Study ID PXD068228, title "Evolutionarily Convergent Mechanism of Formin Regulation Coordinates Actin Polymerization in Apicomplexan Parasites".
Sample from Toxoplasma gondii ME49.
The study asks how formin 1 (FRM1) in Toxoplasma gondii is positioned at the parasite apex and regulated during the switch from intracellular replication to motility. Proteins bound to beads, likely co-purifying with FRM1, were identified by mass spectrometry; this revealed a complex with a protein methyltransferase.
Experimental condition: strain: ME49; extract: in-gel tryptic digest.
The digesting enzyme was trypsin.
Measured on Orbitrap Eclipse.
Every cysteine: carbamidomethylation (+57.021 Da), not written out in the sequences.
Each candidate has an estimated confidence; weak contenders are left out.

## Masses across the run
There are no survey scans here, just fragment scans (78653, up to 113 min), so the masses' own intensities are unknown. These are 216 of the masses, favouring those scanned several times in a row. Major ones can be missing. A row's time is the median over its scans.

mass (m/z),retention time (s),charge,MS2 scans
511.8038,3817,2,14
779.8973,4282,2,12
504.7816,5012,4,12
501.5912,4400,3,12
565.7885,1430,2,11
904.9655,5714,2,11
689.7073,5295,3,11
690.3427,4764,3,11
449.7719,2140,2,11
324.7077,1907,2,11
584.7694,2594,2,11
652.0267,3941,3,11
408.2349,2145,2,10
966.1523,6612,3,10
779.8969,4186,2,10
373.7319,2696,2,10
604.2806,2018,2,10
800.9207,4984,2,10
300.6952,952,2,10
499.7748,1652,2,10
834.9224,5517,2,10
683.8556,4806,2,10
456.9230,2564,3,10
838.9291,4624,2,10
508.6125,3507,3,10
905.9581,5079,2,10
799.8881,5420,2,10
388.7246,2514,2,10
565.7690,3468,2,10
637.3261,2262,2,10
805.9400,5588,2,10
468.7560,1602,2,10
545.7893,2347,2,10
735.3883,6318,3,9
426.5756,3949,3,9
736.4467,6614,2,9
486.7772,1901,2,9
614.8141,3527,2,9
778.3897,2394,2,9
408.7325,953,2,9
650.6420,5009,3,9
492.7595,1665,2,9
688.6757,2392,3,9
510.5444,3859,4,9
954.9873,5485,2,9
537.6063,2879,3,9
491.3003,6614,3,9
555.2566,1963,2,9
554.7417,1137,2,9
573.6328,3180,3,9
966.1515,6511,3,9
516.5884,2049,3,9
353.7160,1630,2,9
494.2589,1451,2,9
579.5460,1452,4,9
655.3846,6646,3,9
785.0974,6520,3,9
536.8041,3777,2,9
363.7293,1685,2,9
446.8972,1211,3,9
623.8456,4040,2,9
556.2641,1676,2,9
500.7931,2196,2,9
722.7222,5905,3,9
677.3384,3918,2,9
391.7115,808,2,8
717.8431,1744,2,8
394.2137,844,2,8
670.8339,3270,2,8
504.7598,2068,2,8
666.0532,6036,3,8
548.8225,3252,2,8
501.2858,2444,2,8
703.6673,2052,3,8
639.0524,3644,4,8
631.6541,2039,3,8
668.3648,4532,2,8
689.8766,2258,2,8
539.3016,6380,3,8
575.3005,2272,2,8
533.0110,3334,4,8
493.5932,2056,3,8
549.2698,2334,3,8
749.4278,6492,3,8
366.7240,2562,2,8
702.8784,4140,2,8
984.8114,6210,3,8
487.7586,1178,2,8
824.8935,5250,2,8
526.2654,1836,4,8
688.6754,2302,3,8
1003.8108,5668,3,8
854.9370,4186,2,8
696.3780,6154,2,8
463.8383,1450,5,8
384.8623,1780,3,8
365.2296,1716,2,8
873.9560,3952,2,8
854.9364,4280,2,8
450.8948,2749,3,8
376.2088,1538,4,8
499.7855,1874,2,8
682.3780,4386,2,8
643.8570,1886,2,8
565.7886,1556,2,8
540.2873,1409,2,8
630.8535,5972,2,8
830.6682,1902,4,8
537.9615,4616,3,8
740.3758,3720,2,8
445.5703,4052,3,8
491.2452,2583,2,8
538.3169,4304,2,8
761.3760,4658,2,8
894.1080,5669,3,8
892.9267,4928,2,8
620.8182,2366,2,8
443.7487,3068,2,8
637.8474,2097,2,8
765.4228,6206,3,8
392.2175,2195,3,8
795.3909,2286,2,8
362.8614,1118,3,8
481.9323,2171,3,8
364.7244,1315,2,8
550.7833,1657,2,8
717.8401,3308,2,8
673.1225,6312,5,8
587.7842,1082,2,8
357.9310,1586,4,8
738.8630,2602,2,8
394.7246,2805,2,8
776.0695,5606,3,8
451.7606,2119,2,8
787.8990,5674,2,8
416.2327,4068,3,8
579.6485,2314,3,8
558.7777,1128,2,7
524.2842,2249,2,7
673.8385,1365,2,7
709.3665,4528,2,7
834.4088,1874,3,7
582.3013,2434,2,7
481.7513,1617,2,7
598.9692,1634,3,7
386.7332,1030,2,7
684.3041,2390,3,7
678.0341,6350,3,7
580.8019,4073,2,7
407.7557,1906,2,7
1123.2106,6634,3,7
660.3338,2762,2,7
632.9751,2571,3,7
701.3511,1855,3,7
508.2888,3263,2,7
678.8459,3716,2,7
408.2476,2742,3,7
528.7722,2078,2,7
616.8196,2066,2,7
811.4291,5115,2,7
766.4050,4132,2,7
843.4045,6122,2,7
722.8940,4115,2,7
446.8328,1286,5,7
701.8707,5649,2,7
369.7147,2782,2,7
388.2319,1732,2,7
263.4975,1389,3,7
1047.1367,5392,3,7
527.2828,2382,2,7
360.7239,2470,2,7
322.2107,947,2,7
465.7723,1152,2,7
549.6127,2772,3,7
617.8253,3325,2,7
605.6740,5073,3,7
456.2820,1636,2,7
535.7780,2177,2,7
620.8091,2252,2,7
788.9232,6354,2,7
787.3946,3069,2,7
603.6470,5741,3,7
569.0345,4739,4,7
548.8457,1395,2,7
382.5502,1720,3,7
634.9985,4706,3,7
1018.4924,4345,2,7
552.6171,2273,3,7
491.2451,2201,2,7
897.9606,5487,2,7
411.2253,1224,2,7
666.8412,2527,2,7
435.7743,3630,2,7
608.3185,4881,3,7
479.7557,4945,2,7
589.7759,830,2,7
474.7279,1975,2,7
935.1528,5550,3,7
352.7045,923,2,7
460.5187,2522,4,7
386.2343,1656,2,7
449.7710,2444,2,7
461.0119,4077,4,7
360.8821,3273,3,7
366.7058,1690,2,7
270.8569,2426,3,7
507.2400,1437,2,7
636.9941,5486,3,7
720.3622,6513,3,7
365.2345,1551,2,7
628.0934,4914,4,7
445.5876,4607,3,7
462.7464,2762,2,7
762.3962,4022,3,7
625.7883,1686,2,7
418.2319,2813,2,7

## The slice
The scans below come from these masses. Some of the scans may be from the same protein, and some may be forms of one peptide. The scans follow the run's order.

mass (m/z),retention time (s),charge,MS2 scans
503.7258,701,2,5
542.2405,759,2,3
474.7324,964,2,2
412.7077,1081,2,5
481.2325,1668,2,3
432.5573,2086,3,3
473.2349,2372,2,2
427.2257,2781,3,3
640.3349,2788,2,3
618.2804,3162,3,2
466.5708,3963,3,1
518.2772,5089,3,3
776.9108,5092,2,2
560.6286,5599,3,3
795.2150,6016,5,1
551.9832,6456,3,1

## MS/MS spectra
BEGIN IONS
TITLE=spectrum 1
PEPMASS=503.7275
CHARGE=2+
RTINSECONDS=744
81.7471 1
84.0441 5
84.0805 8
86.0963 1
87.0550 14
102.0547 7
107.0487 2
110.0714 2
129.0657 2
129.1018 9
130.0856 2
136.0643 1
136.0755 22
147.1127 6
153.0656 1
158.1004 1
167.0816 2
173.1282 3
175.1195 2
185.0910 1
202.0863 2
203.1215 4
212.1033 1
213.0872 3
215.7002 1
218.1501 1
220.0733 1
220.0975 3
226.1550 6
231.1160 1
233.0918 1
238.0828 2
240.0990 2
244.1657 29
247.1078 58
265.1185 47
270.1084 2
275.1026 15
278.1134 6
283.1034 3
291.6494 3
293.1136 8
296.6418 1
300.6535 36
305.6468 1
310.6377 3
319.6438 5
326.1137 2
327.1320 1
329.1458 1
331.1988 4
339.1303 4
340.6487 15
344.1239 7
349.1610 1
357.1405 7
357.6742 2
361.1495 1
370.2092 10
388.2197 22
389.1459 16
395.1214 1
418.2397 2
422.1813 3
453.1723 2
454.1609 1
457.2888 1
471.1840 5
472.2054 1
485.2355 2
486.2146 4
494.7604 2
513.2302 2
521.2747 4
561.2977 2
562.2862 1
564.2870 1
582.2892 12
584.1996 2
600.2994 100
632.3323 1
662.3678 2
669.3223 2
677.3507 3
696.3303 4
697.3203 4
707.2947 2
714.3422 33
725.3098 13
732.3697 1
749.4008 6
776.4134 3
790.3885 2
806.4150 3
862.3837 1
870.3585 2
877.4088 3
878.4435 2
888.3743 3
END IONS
Peptide call: EYNPDGSPK - 99%
From: Cg8 family protein (TGME49_262640, A0A125YRH6)
Explained peaks:
147.1127  y1
244.1657  y2
331.1988  y3
388.2197  y4
600.2994  y6
300.6535  y6^2
714.3422  y7
357.6742  y7^2
877.4088  y8
293.1136  b2
129.1018  y1-18
130.0856  y1-17
226.1550  y2-18
370.2092  y4-18
485.2355  y5-18
582.2892  y6-18
291.6494  y6-18^2
696.3303  y7-18
697.3203  y7-17
349.1610  y7-17^2
275.1026  b2-18
389.1459  b3-18
102.0547  a1
265.1185  a2
167.0816  int SP-18
185.0910  int SP
212.1033  int NP
213.0872  int PD
270.1084  int PDG
278.1134  int YN
327.1320  int NPD
357.1405  int PDGS
84.0441  immonium E-18
84.0805  immonium K-17
87.0550  immonium N
136.0755  immonium Y

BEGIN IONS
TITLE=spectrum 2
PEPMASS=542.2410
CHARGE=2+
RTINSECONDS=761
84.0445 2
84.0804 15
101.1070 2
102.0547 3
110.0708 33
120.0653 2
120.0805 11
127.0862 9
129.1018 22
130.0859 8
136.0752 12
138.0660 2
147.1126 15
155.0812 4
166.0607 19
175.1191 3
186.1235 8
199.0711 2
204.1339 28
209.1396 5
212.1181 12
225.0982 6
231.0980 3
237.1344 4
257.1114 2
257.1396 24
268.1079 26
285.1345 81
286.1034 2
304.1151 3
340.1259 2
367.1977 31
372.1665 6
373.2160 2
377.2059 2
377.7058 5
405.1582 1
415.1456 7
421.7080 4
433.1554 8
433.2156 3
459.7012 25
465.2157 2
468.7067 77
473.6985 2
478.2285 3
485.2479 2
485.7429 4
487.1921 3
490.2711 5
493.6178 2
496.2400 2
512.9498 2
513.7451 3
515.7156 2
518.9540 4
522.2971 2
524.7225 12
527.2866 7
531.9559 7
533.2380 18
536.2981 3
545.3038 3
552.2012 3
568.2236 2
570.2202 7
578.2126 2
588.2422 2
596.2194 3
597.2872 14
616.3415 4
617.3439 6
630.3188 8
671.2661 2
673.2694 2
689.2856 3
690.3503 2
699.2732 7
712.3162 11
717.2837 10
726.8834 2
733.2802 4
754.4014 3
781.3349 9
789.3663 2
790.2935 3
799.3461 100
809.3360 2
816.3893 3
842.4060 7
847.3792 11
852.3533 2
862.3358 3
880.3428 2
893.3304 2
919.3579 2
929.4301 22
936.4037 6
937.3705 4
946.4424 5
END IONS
Peptide call: FHSDTEYGK - 99%
From: Cg8 family protein (TGME49_262640, A0A125YRH6)
Explained peaks:
147.1126  y1
204.1339  y2
367.1977  y3
496.2400  y4
597.2872  y5
712.3162  y6
799.3461  y7
936.4037  y8
468.7067  y8^2
285.1345  b2
372.1665  b3
487.1921  b4
588.2422  b5
717.2837  b6
880.3428  b7
937.3705  b8
129.1018  y1-18
130.0859  y1-17
186.1235  y2-18
478.2285  y4-18
781.3349  y7-18
459.7012  y8-18^2
699.2732  b6-18
862.3358  b7-18
919.3579  b8-18
257.1396  a2
689.2856  a6
852.3533  a7
533.2380  p-18^2
225.0982  int HS
231.0980  int TE
286.1034  int SDT-18
304.1151  int SDT
340.1259  int HSD
433.1554  int SDTE
84.0445  immonium E-18
84.0804  immonium K-17
101.1070  immonium K
102.0547  immonium E
110.0708  immonium H
120.0805  immonium F
136.0752  immonium Y

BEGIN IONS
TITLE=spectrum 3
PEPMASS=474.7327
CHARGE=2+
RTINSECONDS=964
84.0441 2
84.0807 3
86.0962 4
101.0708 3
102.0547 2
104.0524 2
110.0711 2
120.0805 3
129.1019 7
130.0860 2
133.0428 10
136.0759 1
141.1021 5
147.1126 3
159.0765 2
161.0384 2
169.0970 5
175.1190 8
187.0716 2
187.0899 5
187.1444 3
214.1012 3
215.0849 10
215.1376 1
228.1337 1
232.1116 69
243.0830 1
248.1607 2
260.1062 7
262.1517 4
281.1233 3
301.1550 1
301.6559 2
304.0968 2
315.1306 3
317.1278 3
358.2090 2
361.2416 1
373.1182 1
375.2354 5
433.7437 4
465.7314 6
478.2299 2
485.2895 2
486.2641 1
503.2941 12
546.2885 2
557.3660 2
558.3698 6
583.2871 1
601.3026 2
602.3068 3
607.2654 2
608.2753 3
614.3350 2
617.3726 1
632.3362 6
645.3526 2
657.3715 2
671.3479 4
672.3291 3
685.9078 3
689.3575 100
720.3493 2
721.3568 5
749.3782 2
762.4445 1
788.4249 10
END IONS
Peptide call: CVGEQLSR - 99%
From: GOLD domain-containing protein (TGME49_289800, A0A125YFZ6)
Explained peaks:
175.1190  y1
262.1517  y2
375.2354  y3
503.2941  y4
632.3362  y5
689.3575  y6
788.4249  y7
260.1062  b2
317.1278  b3
358.2090  y3-17
486.2641  y4-17
671.3479  y6-18
672.3291  y6-17
133.0428  a1
232.1116  a2
465.7314  p-18^2
159.0765  int GE-28
187.0716  int GE
315.1306  int GEQ
84.0441  immonium E-18
86.0962  immonium L/I
101.0708  immonium Q
102.0547  immonium E

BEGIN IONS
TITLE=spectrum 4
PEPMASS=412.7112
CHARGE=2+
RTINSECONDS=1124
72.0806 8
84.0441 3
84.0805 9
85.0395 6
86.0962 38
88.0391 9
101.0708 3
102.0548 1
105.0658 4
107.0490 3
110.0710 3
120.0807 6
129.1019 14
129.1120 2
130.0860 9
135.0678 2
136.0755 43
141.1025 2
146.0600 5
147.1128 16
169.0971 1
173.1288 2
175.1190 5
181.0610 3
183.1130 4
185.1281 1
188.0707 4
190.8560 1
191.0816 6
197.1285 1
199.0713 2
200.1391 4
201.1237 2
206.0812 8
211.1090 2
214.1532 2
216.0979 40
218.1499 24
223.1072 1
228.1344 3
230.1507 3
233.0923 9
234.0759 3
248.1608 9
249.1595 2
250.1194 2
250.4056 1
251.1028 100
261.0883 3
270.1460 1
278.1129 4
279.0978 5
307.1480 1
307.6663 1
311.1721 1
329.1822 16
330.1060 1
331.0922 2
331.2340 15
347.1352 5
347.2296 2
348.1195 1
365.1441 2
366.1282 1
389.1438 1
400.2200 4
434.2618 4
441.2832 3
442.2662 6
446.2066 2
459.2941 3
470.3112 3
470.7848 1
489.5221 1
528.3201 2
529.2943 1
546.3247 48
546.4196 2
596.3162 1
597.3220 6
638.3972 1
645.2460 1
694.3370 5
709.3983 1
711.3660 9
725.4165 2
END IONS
Peptide call: DYSQIAK - 98%
From: GOLD domain-containing protein (TGME49_289800, A0A125YFZ6)
Explained peaks:
147.1128  y1
218.1499  y2
331.2340  y3
459.2941  y4
230.1507  y4^2
546.3247  y5
279.0978  b2
366.1282  b3
129.1019  y1-18
130.0860  y1-17
200.1391  y2-18
201.1237  y2-17
441.2832  y4-18
442.2662  y4-17
529.2943  y5-17
261.0883  b2-18
348.1195  b3-18
88.0391  a1
251.1028  a2
185.1281  int IA
216.0979  int SQ
311.1721  int SQI-18
329.1822  int SQI
400.2200  int SQIA
84.0441  immonium Q-17
84.0805  immonium K-17
86.0962  immonium L/I
101.0708  immonium Q
136.0755  immonium Y
Likely co-fragmented peptide: INYSVTK, 2+, precursor 412.73. Ions: b2 228.1344, y2 248.1608, y3 347.2296, y4 434.2618, y5 597.3220, y6 711.3660

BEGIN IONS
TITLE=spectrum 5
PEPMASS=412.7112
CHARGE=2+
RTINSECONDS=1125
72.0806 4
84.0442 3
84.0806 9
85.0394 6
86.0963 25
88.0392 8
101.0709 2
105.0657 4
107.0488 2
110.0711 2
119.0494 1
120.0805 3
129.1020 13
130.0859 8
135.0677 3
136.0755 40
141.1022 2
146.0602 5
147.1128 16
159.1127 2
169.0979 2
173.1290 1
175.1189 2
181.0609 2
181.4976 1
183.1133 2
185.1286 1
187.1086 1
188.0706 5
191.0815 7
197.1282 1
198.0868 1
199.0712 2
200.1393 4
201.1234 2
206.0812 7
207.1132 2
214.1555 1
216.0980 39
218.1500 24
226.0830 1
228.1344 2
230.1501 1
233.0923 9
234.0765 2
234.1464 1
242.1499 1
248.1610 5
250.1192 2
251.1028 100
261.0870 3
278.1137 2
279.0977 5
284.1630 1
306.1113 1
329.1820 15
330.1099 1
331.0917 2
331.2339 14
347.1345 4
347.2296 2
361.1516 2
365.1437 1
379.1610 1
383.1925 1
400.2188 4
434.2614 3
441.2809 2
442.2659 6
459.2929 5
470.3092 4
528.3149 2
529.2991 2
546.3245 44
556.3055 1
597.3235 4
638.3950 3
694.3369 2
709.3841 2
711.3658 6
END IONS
The same precursor as scan 4 and at about the same time. Shared peaks include that scan's b2, y1, y2, y3, y4, y4^2 and y5.
Peptide call: DYSQIAK - 98%
From: GOLD domain-containing protein (TGME49_289800, A0A125YFZ6)
Explained peaks:
147.1128  y1
218.1500  y2
331.2339  y3
459.2929  y4
230.1501  y4^2
546.3245  y5
709.3841  y6
279.0977  b2
129.1020  y1-18
130.0859  y1-17
200.1393  y2-18
201.1234  y2-17
441.2809  y4-18
442.2659  y4-17
528.3149  y5-18
529.2991  y5-17
261.0870  b2-18
88.0392  a1
251.1028  a2
185.1286  int IA
198.0868  int SQ-18
214.1555  int QI-28
216.0980  int SQ
242.1499  int QI
329.1820  int SQI
361.1516  int YSQ-18
379.1610  int YSQ
400.2188  int SQIA
84.0442  immonium Q-17
84.0806  immonium K-17
86.0963  immonium L/I
101.0709  immonium Q
136.0755  immonium Y
Likely co-fragmented peptide: INYSVTK, 2+, precursor 412.73. Ions: b2 228.1344, y2 248.1610, y3 347.2296, y4 434.2614, y5 597.3235, y6 711.3658

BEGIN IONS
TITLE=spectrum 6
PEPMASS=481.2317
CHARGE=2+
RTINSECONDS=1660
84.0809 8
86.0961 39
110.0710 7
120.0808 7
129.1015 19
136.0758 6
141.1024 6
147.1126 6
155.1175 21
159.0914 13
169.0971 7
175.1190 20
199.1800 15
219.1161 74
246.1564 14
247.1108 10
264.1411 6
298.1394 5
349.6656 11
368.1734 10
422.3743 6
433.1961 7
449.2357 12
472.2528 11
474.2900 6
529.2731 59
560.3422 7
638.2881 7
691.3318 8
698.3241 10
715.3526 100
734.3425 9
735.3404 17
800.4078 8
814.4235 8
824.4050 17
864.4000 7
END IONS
Peptide call: M(ox)VWGPEAR - 99%
From: GOLD domain-containing protein (TGME49_289800, A0A125YFZ6)
Explained peaks:
175.1190  y1
246.1564  y2
472.2528  y4
529.2731  y5
715.3526  y6
814.4235  y7
247.1108  b2
698.3241  y6-17
349.6656  y6-17^2
219.1161  a2
449.2357  p-64^2
298.1394  int PEA
159.0914  immonium W

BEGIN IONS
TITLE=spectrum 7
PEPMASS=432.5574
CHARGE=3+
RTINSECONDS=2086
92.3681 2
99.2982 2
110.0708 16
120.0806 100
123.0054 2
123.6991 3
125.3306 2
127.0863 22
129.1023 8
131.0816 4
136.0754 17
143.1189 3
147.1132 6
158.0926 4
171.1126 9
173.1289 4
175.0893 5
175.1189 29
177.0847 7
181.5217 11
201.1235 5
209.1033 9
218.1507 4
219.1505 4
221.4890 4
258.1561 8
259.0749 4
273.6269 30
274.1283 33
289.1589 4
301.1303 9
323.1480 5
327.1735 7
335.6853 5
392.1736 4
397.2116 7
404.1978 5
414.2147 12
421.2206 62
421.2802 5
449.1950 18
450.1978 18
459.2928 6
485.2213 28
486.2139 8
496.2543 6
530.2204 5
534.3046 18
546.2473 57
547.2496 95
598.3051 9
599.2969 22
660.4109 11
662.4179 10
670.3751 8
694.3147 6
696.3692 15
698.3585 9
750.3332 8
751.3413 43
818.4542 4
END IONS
Peptide call: LYHANVLYM(ox)R - 99%
From: GOLD domain-containing protein (TGME49_289800, A0A125YFZ6)
Explained peaks:
175.1189  y1
485.2213  y3
598.3051  y4
414.2147  b3
599.2969  b5
698.3585  b6
158.0926  y1-17
258.1561  y2-64
421.2206  y3-64
534.3046  y4-64
818.4542  y7-64
110.0708  immonium H
136.0754  immonium Y
Likely co-fragmented peptide: LGFPGCGR, 2+, precursor 432.21. Ions: b2 171.1126, y3 392.1736, y4 449.1950, y5 546.2473, y7 750.3332

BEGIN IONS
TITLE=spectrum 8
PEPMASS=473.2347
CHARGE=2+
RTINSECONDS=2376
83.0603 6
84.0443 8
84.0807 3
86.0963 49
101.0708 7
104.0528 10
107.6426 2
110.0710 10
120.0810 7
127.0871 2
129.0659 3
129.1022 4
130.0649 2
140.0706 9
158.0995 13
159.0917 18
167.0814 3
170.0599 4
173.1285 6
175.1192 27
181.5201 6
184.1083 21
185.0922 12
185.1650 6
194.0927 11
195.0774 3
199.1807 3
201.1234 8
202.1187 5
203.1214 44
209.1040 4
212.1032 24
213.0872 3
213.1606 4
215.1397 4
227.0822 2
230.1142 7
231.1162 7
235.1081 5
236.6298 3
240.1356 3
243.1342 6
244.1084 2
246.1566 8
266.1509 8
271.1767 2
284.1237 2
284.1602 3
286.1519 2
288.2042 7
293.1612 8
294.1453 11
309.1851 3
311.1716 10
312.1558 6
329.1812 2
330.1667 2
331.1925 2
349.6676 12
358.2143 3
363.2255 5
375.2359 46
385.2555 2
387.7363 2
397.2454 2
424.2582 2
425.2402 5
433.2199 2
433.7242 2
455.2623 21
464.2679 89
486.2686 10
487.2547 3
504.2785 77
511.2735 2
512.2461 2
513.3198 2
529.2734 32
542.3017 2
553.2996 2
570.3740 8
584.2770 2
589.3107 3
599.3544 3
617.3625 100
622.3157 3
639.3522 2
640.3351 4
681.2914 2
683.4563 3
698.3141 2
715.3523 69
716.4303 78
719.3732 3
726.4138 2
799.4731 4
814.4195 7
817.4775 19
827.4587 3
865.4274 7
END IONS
Compared with scan 6, the neutral mass is about 15.99 Da lighter. Recurring here: scan 6's y1, y2, y5, y6 and y7. Shifted by that mass: that scan's b2 to 231.1162.
Peptide call: MVWGPEAR - 99%
From: GOLD domain-containing protein (TGME49_289800, A0A125YFZ6)
Explained peaks:
175.1192  y1
246.1566  y2
236.6298  y4^2
529.2734  y5
715.3523  y6
814.4195  y7
231.1162  b2
512.2461  y5-17
349.6676  y6-17^2
203.1214  a2
284.1237  int GPE
84.0443  immonium E-18
104.0528  immonium M
159.0917  immonium W

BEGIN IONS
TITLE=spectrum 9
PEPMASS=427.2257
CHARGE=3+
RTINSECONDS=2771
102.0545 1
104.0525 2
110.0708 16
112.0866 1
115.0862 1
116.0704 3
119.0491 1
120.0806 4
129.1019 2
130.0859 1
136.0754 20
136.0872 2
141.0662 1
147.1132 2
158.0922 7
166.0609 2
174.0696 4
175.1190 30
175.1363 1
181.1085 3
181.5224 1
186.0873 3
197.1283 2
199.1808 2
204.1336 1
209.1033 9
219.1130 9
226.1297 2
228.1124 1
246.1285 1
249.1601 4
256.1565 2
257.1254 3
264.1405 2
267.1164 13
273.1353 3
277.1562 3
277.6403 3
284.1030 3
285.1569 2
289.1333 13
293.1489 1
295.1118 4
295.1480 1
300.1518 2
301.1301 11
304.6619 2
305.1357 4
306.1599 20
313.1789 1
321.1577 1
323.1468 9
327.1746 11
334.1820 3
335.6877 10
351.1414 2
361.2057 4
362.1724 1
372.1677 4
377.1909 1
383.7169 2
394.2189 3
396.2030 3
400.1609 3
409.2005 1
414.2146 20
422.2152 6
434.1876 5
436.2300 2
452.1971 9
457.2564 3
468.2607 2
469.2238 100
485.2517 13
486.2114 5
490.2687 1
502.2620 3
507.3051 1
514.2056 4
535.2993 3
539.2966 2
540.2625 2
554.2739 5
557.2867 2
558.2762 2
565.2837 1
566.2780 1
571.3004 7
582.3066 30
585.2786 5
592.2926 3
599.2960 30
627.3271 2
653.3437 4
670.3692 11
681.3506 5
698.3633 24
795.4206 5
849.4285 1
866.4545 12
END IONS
Compared with scan 7, this peptide measures about 16.00 Da lighter. Recurring here: that scan's b3, b5, b6 and y1. Shifted by that mass: that scan's y3 to 469.2238, y4 to 582.3066.
Peptide call: LYHANVLYMR - 99%
From: GOLD domain-containing protein (TGME49_289800, A0A125YFZ6)
Explained peaks:
175.1190  y1
306.1599  y2
469.2238  y3
582.3066  y4
795.4206  y6
866.4545  y7
502.2620  y8^2
277.1562  b2
414.2146  b3
485.2517  b4
599.2960  b5
300.1518  b5^2
698.3633  b6
158.0922  y1-17
289.1333  y2-17
452.1971  y3-17
565.2837  y4-17
849.4285  y7-17
396.2030  b3-18
249.1601  a2
457.2564  a4
571.3004  a5
670.3692  a6
181.1085  int HA-28
186.0873  int AN
209.1033  int HA
267.1164  int YM-28
273.1353  int YH-28
285.1569  int ANV
295.1118  int YM
301.1301  int YH
323.1468  int HAN
372.1677  int YHA
422.2152  int HANV
486.2114  int YHAN
490.2687  int NVLY
104.0525  immonium M
110.0708  immonium H
112.0866  immonium R-17
136.0754  immonium Y

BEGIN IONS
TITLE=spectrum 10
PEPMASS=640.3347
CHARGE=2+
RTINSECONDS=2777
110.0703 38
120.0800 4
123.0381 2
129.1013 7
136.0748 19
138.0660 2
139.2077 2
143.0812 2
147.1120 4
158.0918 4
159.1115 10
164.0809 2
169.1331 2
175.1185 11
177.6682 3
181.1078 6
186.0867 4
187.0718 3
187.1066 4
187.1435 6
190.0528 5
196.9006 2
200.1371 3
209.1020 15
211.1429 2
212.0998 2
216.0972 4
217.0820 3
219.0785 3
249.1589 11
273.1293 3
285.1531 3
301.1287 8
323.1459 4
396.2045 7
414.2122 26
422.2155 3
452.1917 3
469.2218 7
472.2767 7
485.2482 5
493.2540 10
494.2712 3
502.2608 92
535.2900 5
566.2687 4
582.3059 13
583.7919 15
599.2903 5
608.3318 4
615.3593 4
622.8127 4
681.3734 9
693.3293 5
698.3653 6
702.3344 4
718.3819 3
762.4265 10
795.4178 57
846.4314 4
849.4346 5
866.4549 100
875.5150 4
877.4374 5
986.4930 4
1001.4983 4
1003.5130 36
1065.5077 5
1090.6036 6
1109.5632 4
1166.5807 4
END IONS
Same neutral mass as scan 9, at another charge and at about the same time. Shared peaks include that scan's b5, b6, y1, y3, y4, y6, y7 and y8^2.
Peptide call: LYHANVLYMR - 99%
From: GOLD domain-containing protein (TGME49_289800, A0A125YFZ6)
Explained peaks:
175.1185  y1
469.2218  y3
582.3059  y4
681.3734  y5
795.4178  y6
866.4549  y7
1003.5130  y8
502.2608  y8^2
1166.5807  y9
583.7919  y9^2
414.2122  b3
485.2482  b4
599.2903  b5
698.3653  b6
158.0918  y1-17
452.1917  y3-17
849.4346  y7-17
986.4930  y8-17
396.2045  b3-18
249.1589  a2
181.1078  int HA-28
186.0867  int AN
209.1020  int HA
285.1531  int ANV
301.1287  int YH
323.1459  int HAN
422.2155  int HANV
110.0703  immonium H
136.0748  immonium Y

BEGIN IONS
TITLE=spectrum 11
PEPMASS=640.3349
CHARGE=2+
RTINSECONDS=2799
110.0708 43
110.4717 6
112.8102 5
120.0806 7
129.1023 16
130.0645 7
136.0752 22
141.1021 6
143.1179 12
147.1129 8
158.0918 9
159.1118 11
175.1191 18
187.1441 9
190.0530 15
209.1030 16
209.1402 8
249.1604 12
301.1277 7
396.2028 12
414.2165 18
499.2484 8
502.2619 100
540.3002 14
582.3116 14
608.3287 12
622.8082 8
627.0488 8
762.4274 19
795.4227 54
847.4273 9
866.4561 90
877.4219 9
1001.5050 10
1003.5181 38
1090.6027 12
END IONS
The same neutral mass as scan 9, at another charge and at about the same time. Shared peaks include scan 9's b3, y1, y4, y6, y7 and y8^2.
Peptide call: LYHANVLYMR - 99%
From: GOLD domain-containing protein (TGME49_289800, A0A125YFZ6)
Explained peaks:
175.1191  y1
582.3116  y4
795.4227  y6
866.4561  y7
1003.5181  y8
502.2619  y8^2
414.2165  b3
158.0918  y1-17
396.2028  b3-18
249.1604  a2
209.1030  int HA
110.0708  immonium H
136.0752  immonium Y

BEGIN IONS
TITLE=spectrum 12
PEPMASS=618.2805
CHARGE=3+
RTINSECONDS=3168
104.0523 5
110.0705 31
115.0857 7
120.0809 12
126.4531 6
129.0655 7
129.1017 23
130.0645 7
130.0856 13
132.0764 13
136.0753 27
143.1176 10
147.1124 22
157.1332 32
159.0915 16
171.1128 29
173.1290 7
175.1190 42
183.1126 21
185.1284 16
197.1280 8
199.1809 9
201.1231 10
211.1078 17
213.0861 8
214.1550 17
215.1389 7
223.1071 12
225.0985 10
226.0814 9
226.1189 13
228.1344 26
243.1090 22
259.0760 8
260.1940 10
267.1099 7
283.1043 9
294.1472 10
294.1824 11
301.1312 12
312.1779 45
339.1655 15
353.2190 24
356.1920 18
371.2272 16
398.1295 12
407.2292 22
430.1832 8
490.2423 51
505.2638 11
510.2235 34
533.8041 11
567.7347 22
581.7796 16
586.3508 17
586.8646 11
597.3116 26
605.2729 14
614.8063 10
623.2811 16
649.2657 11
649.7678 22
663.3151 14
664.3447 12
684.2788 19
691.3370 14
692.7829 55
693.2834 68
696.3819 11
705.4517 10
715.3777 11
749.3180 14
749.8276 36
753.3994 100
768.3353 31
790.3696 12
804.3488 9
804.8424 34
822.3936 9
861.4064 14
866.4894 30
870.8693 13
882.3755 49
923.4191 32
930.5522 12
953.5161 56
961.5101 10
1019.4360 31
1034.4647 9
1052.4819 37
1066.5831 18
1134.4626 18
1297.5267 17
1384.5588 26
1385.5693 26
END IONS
Peptide call: LNQISYDHNYDWER - 99%
From: Cg8 family protein (TGME49_262640, A0A125YRH6)
Explained peaks:
175.1190  y1
490.2423  y3
605.2729  y4
768.3353  y5
882.3755  y6
1019.4360  y7
510.2235  y7^2
1134.4626  y8
567.7347  y8^2
1297.5267  y9
649.2657  y9^2
1384.5588  y10
692.7829  y10^2
749.3180  y11^2
228.1344  b2
356.1920  b3
804.3488  y12-18^2
804.8424  y12-17^2
211.1078  b2-17
339.1655  b3-17
110.0705  immonium H
136.0753  immonium Y
159.0915  immonium W
693.2834  y10^2 13C
1385.5693  y10 13C
Likely co-fragmented peptide: VALSIGVAVDHR, 2+, precursor 618.86. Ions: b2 171.1128, y2 312.1779, b4 371.2272, y5 597.3116, y6 696.3819, y7 753.3994, y8 866.4894, y9 953.5161

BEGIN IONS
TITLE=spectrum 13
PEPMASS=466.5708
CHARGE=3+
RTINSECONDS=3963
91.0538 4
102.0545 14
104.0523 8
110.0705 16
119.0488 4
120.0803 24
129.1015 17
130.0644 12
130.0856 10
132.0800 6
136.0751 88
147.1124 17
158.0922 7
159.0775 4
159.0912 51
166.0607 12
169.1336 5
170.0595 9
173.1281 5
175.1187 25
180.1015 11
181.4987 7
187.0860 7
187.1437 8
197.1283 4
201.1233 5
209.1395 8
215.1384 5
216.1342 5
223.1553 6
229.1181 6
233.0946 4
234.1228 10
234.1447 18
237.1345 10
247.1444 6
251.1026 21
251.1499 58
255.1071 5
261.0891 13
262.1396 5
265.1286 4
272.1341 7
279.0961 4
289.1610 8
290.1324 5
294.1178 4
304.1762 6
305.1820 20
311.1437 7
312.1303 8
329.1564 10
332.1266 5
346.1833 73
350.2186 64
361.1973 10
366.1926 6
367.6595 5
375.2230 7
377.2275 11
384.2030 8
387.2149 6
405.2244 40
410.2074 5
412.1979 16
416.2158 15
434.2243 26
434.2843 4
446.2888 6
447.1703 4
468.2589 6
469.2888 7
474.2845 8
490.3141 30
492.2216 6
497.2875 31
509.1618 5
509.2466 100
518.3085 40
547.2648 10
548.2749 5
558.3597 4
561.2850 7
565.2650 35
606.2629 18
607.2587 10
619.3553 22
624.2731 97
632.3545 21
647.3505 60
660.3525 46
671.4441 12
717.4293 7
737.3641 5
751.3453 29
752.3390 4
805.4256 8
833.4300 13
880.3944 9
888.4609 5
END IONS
Peptide call: RFTIEWMEASK - 90%
From: Cg8 family protein (TGME49_262640, A0A125YRH6)
Explained peaks:
147.1124  y1
234.1447  y2
305.1820  y3
434.2243  y4
565.2650  y5
751.3453  y6
880.3944  y7
304.1762  b2
405.2244  b3
518.3085  b4
647.3505  b5
833.4300  b6
547.2648  b8^2
129.1015  y1-18
130.0856  y1-17
216.1342  y2-18
416.2158  y4-18
367.6595  y6-17^2
387.2149  b3-18
377.2275  a3
490.3141  a4
619.3553  a5
332.1266  int MEA
447.1703  int EWM
102.0545  immonium E
104.0523  immonium M
120.0803  immonium F
159.0912  immonium W

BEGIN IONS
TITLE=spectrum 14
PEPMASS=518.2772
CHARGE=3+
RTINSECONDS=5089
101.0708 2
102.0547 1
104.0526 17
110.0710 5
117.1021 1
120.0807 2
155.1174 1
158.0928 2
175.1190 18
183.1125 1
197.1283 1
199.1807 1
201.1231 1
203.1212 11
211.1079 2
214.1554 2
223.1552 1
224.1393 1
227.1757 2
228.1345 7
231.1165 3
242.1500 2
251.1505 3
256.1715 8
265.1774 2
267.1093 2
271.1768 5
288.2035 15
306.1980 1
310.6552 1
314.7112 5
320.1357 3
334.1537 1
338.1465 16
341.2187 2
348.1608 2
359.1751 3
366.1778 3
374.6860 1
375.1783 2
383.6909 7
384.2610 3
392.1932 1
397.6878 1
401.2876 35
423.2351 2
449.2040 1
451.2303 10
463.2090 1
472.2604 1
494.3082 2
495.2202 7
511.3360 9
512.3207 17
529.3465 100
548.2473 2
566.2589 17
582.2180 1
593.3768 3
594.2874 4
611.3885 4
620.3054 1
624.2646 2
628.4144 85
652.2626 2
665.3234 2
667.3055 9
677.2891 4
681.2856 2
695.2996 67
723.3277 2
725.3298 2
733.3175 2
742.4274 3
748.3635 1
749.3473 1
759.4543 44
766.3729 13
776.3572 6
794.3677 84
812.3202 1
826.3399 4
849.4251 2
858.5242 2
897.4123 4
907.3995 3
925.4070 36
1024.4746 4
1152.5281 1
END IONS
Peptide call: AEHLDEVMVQLLR - 99%
From: GOLD domain-containing protein (TGME49_289800, A0A125YFZ6)
Explained peaks:
175.1190  y1
288.2035  y2
401.2876  y3
529.3465  y4
265.1774  y4^2
628.4144  y5
314.7112  y5^2
759.4543  y6
858.5242  y7
338.1465  b3
451.2303  b4
566.2589  b5
695.2996  b6
794.3677  b7
397.6878  b7^2
925.4070  b8
463.2090  b8^2
1024.4746  b9
1152.5281  b10
158.0928  y1-17
271.1768  y2-17
384.2610  y3-17
511.3360  y4-18
512.3207  y4-17
611.3885  y5-17
306.1980  y5-17^2
742.4274  y6-17
320.1357  b3-18
548.2473  b5-18
677.2891  b6-18
776.3572  b7-18
907.3995  b8-18
423.2351  a4
667.3055  a6
766.3729  a7
897.4123  a8
199.1807  int LL-28
203.1212  int VM-28
214.1554  int QL-28
223.1552  int HL-28
227.1757  int LL
228.1345  int VQ
231.1165  int VM
242.1500  int QL
251.1505  int HL
267.1093  int EH
341.2187  int VQL
359.1751  int MVQ
366.1778  int HLD
472.2604  int MVQL
495.2202  int EHLD
101.0708  immonium Q
102.0547  immonium E
104.0526  immonium M
110.0710  immonium H

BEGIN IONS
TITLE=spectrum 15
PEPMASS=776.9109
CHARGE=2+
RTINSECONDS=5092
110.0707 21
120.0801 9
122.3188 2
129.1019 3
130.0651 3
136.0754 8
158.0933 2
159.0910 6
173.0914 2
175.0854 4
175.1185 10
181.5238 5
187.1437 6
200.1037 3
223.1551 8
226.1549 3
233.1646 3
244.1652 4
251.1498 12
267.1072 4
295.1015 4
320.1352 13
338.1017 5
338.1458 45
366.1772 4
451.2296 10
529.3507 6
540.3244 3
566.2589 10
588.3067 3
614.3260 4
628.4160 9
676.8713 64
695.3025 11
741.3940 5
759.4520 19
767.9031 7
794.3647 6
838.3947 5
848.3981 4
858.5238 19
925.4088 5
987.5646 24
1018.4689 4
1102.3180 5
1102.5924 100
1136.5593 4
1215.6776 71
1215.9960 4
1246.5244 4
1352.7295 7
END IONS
The same neutral mass as scan 14, at another charge and at about the same time. Shared peaks include that scan's b6, b7, b8, y1, y4, y5, y6 and y7.
Peptide call: AEHLDEVMVQLLR - 99%
From: GOLD domain-containing protein (TGME49_289800, A0A125YFZ6)
Explained peaks:
175.1185  y1
529.3507  y4
628.4160  y5
759.4520  y6
858.5238  y7
987.5646  y8
1102.5924  y9
1215.6776  y10
1352.7295  y11
676.8713  y11^2
741.3940  y12^2
338.1458  b3
451.2296  b4
566.2589  b5
695.3025  b6
794.3647  b7
925.4088  b8
158.0933  y1-17
320.1352  b3-18
173.0914  a2
767.9031  p-18^2
223.1551  int HL-28
251.1498  int HL
267.1072  int EH
366.1772  int HLD
110.0707  immonium H

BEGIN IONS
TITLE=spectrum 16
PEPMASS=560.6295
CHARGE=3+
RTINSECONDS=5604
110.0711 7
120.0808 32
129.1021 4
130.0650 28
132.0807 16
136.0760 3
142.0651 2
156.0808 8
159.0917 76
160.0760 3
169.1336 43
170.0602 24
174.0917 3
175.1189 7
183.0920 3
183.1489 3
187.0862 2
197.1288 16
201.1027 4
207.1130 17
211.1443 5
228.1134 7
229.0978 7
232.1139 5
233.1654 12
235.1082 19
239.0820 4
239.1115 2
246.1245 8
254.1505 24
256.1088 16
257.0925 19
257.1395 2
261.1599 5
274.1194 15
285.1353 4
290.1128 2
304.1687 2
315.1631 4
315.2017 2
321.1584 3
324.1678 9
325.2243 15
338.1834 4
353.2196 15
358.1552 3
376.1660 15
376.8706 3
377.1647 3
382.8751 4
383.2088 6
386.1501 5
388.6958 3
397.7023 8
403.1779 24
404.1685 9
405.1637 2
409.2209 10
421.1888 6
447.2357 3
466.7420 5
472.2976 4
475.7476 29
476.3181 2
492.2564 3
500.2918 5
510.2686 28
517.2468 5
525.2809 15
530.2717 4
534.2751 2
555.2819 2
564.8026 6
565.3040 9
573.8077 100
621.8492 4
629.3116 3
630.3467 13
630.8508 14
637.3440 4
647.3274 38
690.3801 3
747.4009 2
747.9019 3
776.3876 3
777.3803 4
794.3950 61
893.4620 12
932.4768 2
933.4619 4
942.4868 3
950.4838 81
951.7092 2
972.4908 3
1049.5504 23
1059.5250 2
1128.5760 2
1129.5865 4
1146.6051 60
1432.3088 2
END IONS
Peptide call: WSFLPVGVFHTAYR - 99%
From: Cg8 family protein (TGME49_262640, A0A125YRH6)
Explained peaks:
175.1189  y1
338.1834  y2
409.2209  y3
510.2686  y4
647.3274  y5
324.1678  y5^2
794.3950  y6
397.7023  y6^2
893.4620  y7
447.2357  y7^2
950.4838  y8
475.7476  y8^2
1049.5504  y9
525.2809  y9^2
1146.6051  y10
573.8077  y10^2
630.3467  y11^2
747.4009  y13^2
274.1194  b2
421.1888  b3
534.2751  b4
321.1584  y2-17
492.2564  y4-18
629.3116  y5-18
315.1631  y5-18^2
776.3876  y6-18
388.6958  y6-18^2
932.4768  y8-18
933.4619  y8-17
466.7420  y8-18^2
1129.5865  y10-17
564.8026  y10-18^2
256.1088  b2-18
403.1779  b3-18
246.1245  a2
169.1336  int PV-28
183.1489  int LP-28
197.1288  int PV
207.1130  int SF-28
211.1443  int LP
233.1654  int FL-28
235.1082  int SF
254.1505  int PVG
257.1395  int FH-28
261.1599  int FL
285.1353  int FH
304.1687  int GVF
353.2196  int PVGV
500.2918  int PVGVF
637.3440  int PVGVFH
110.0711  immonium H
120.0808  immonium F
136.0760  immonium Y
159.0917  immonium W
630.8508  y11^2 13C
747.9019  y13^2 13C

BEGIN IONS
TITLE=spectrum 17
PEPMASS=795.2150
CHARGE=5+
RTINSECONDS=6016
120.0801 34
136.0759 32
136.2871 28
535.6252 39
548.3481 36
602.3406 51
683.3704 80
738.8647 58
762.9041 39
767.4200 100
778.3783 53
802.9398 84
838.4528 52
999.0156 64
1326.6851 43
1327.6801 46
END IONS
Peptide call: HVLVVGEFHIAYPAAATAQGGNMLVVAEDPVSHSPIFK - 60%
From: GOLD domain-containing protein (TGME49_289800, A0A125YFZ6), if the peptide is right
Explained peaks:
1326.6851  y12
762.9041  y14^2
999.0156  y19^2
548.3481  b5
683.3704  b12^2
767.4200  b14^2
802.9398  b15^2
535.6252  b15^3
838.4528  b16^2
120.0801  immonium F
136.0759  immonium Y
1327.6801  y12 13C

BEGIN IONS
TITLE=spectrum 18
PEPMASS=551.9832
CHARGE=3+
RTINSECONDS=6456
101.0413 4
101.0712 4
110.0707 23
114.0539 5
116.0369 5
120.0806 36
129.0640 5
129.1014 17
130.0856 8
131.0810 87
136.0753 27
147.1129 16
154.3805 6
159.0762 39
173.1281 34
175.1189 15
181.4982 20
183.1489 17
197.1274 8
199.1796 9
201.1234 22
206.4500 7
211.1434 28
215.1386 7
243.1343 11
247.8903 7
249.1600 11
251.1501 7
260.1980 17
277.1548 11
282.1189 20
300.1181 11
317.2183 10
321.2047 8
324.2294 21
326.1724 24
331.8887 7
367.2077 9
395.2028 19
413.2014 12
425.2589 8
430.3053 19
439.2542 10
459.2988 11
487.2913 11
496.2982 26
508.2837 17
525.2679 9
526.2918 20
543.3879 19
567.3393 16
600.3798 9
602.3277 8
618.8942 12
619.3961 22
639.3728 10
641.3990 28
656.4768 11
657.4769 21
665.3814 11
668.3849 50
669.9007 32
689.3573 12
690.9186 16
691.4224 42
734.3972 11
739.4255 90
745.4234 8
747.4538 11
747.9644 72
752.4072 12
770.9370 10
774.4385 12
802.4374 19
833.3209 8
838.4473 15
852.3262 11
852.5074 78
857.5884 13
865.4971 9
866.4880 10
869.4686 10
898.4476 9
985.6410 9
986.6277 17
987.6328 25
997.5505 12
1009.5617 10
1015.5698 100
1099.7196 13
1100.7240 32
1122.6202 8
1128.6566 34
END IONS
Peptide call: ISDPLLYLATAALHR - 99%
From: RAP domain-containing protein (TGRH88_074070, A0A7J6K3I2)
Explained peaks:
175.1189  y1
425.2589  y3
496.2982  y4
567.3393  y5
668.3849  y6
739.4255  y7
852.5074  y8
1015.5698  y9
508.2837  y9^2
1128.6566  y10
669.9007  y12^2
770.9370  y14^2
201.1234  b2
413.2014  b4
526.2918  b5
639.3728  b6
802.4374  b7
997.5505  y9-18
173.1281  a2
774.4385  a7
300.1181  int SDP
324.2294  int PLL
326.1724  int DPL
439.2542  int DPLL
487.2913  int PLLY
600.3798  int PLLYL
110.0707  immonium H
136.0753  immonium Y

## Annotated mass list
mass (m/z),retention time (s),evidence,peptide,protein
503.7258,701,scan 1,EYNPDGSPK,Cg8 family protein (A0A125YRH6)
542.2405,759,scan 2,FHSDTEYGK,Cg8 family protein (A0A125YRH6)
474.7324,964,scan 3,CVGEQLSR,GOLD domain-containing protein (A0A125YFZ6)
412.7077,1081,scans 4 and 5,DYSQIAK,GOLD domain-containing protein (A0A125YFZ6)
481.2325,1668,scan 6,M(ox)VWGPEAR,GOLD domain-containing protein (A0A125YFZ6)
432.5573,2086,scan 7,LYHANVLYM(ox)R,GOLD domain-containing protein (A0A125YFZ6)
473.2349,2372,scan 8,MVWGPEAR,GOLD domain-containing protein (A0A125YFZ6)
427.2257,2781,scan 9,LYHANVLYMR,GOLD domain-containing protein (A0A125YFZ6)
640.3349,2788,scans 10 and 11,LYHANVLYMR,GOLD domain-containing protein (A0A125YFZ6)
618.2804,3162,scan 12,LNQISYDHNYDWER,Cg8 family protein (A0A125YRH6)
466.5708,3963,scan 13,RFTIEWMEASK,Cg8 family protein (A0A125YRH6)
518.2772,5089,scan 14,AEHLDEVMVQLLR,GOLD domain-containing protein (A0A125YFZ6)
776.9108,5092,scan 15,AEHLDEVMVQLLR,GOLD domain-containing protein (A0A125YFZ6)
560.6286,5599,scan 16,WSFLPVGVFHTAYR,Cg8 family protein (A0A125YRH6)
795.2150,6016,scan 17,HVLVVGEFHIAYPAAATAQGGNMLVVAEDPVSHSPIFK (uncertain),"GOLD domain-containing protein (A0A125YFZ6), if the peptide is right"
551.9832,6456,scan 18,ISDPLLYLATAALHR,RAP domain-containing protein (A0A7J6K3I2)

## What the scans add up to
- Scans 1, 2, 12, 13 and 16: 5 peptides of Cg8 family protein (TGME49_262640, A0A125YRH6). These scans cover residues 45-53, 57-84, 133-143 and 187-195 of its 204 residues.
- Scans 3, 4, 5, 6, 7, 8, 9, 10, 11, 14 and 15: 5 peptides of GOLD domain-containing protein (TGME49_289800, A0A125YFZ6). These scans cover residues 60-67, 142-169 and 176-185 of its 234 residues. Scan 17 may belong here too.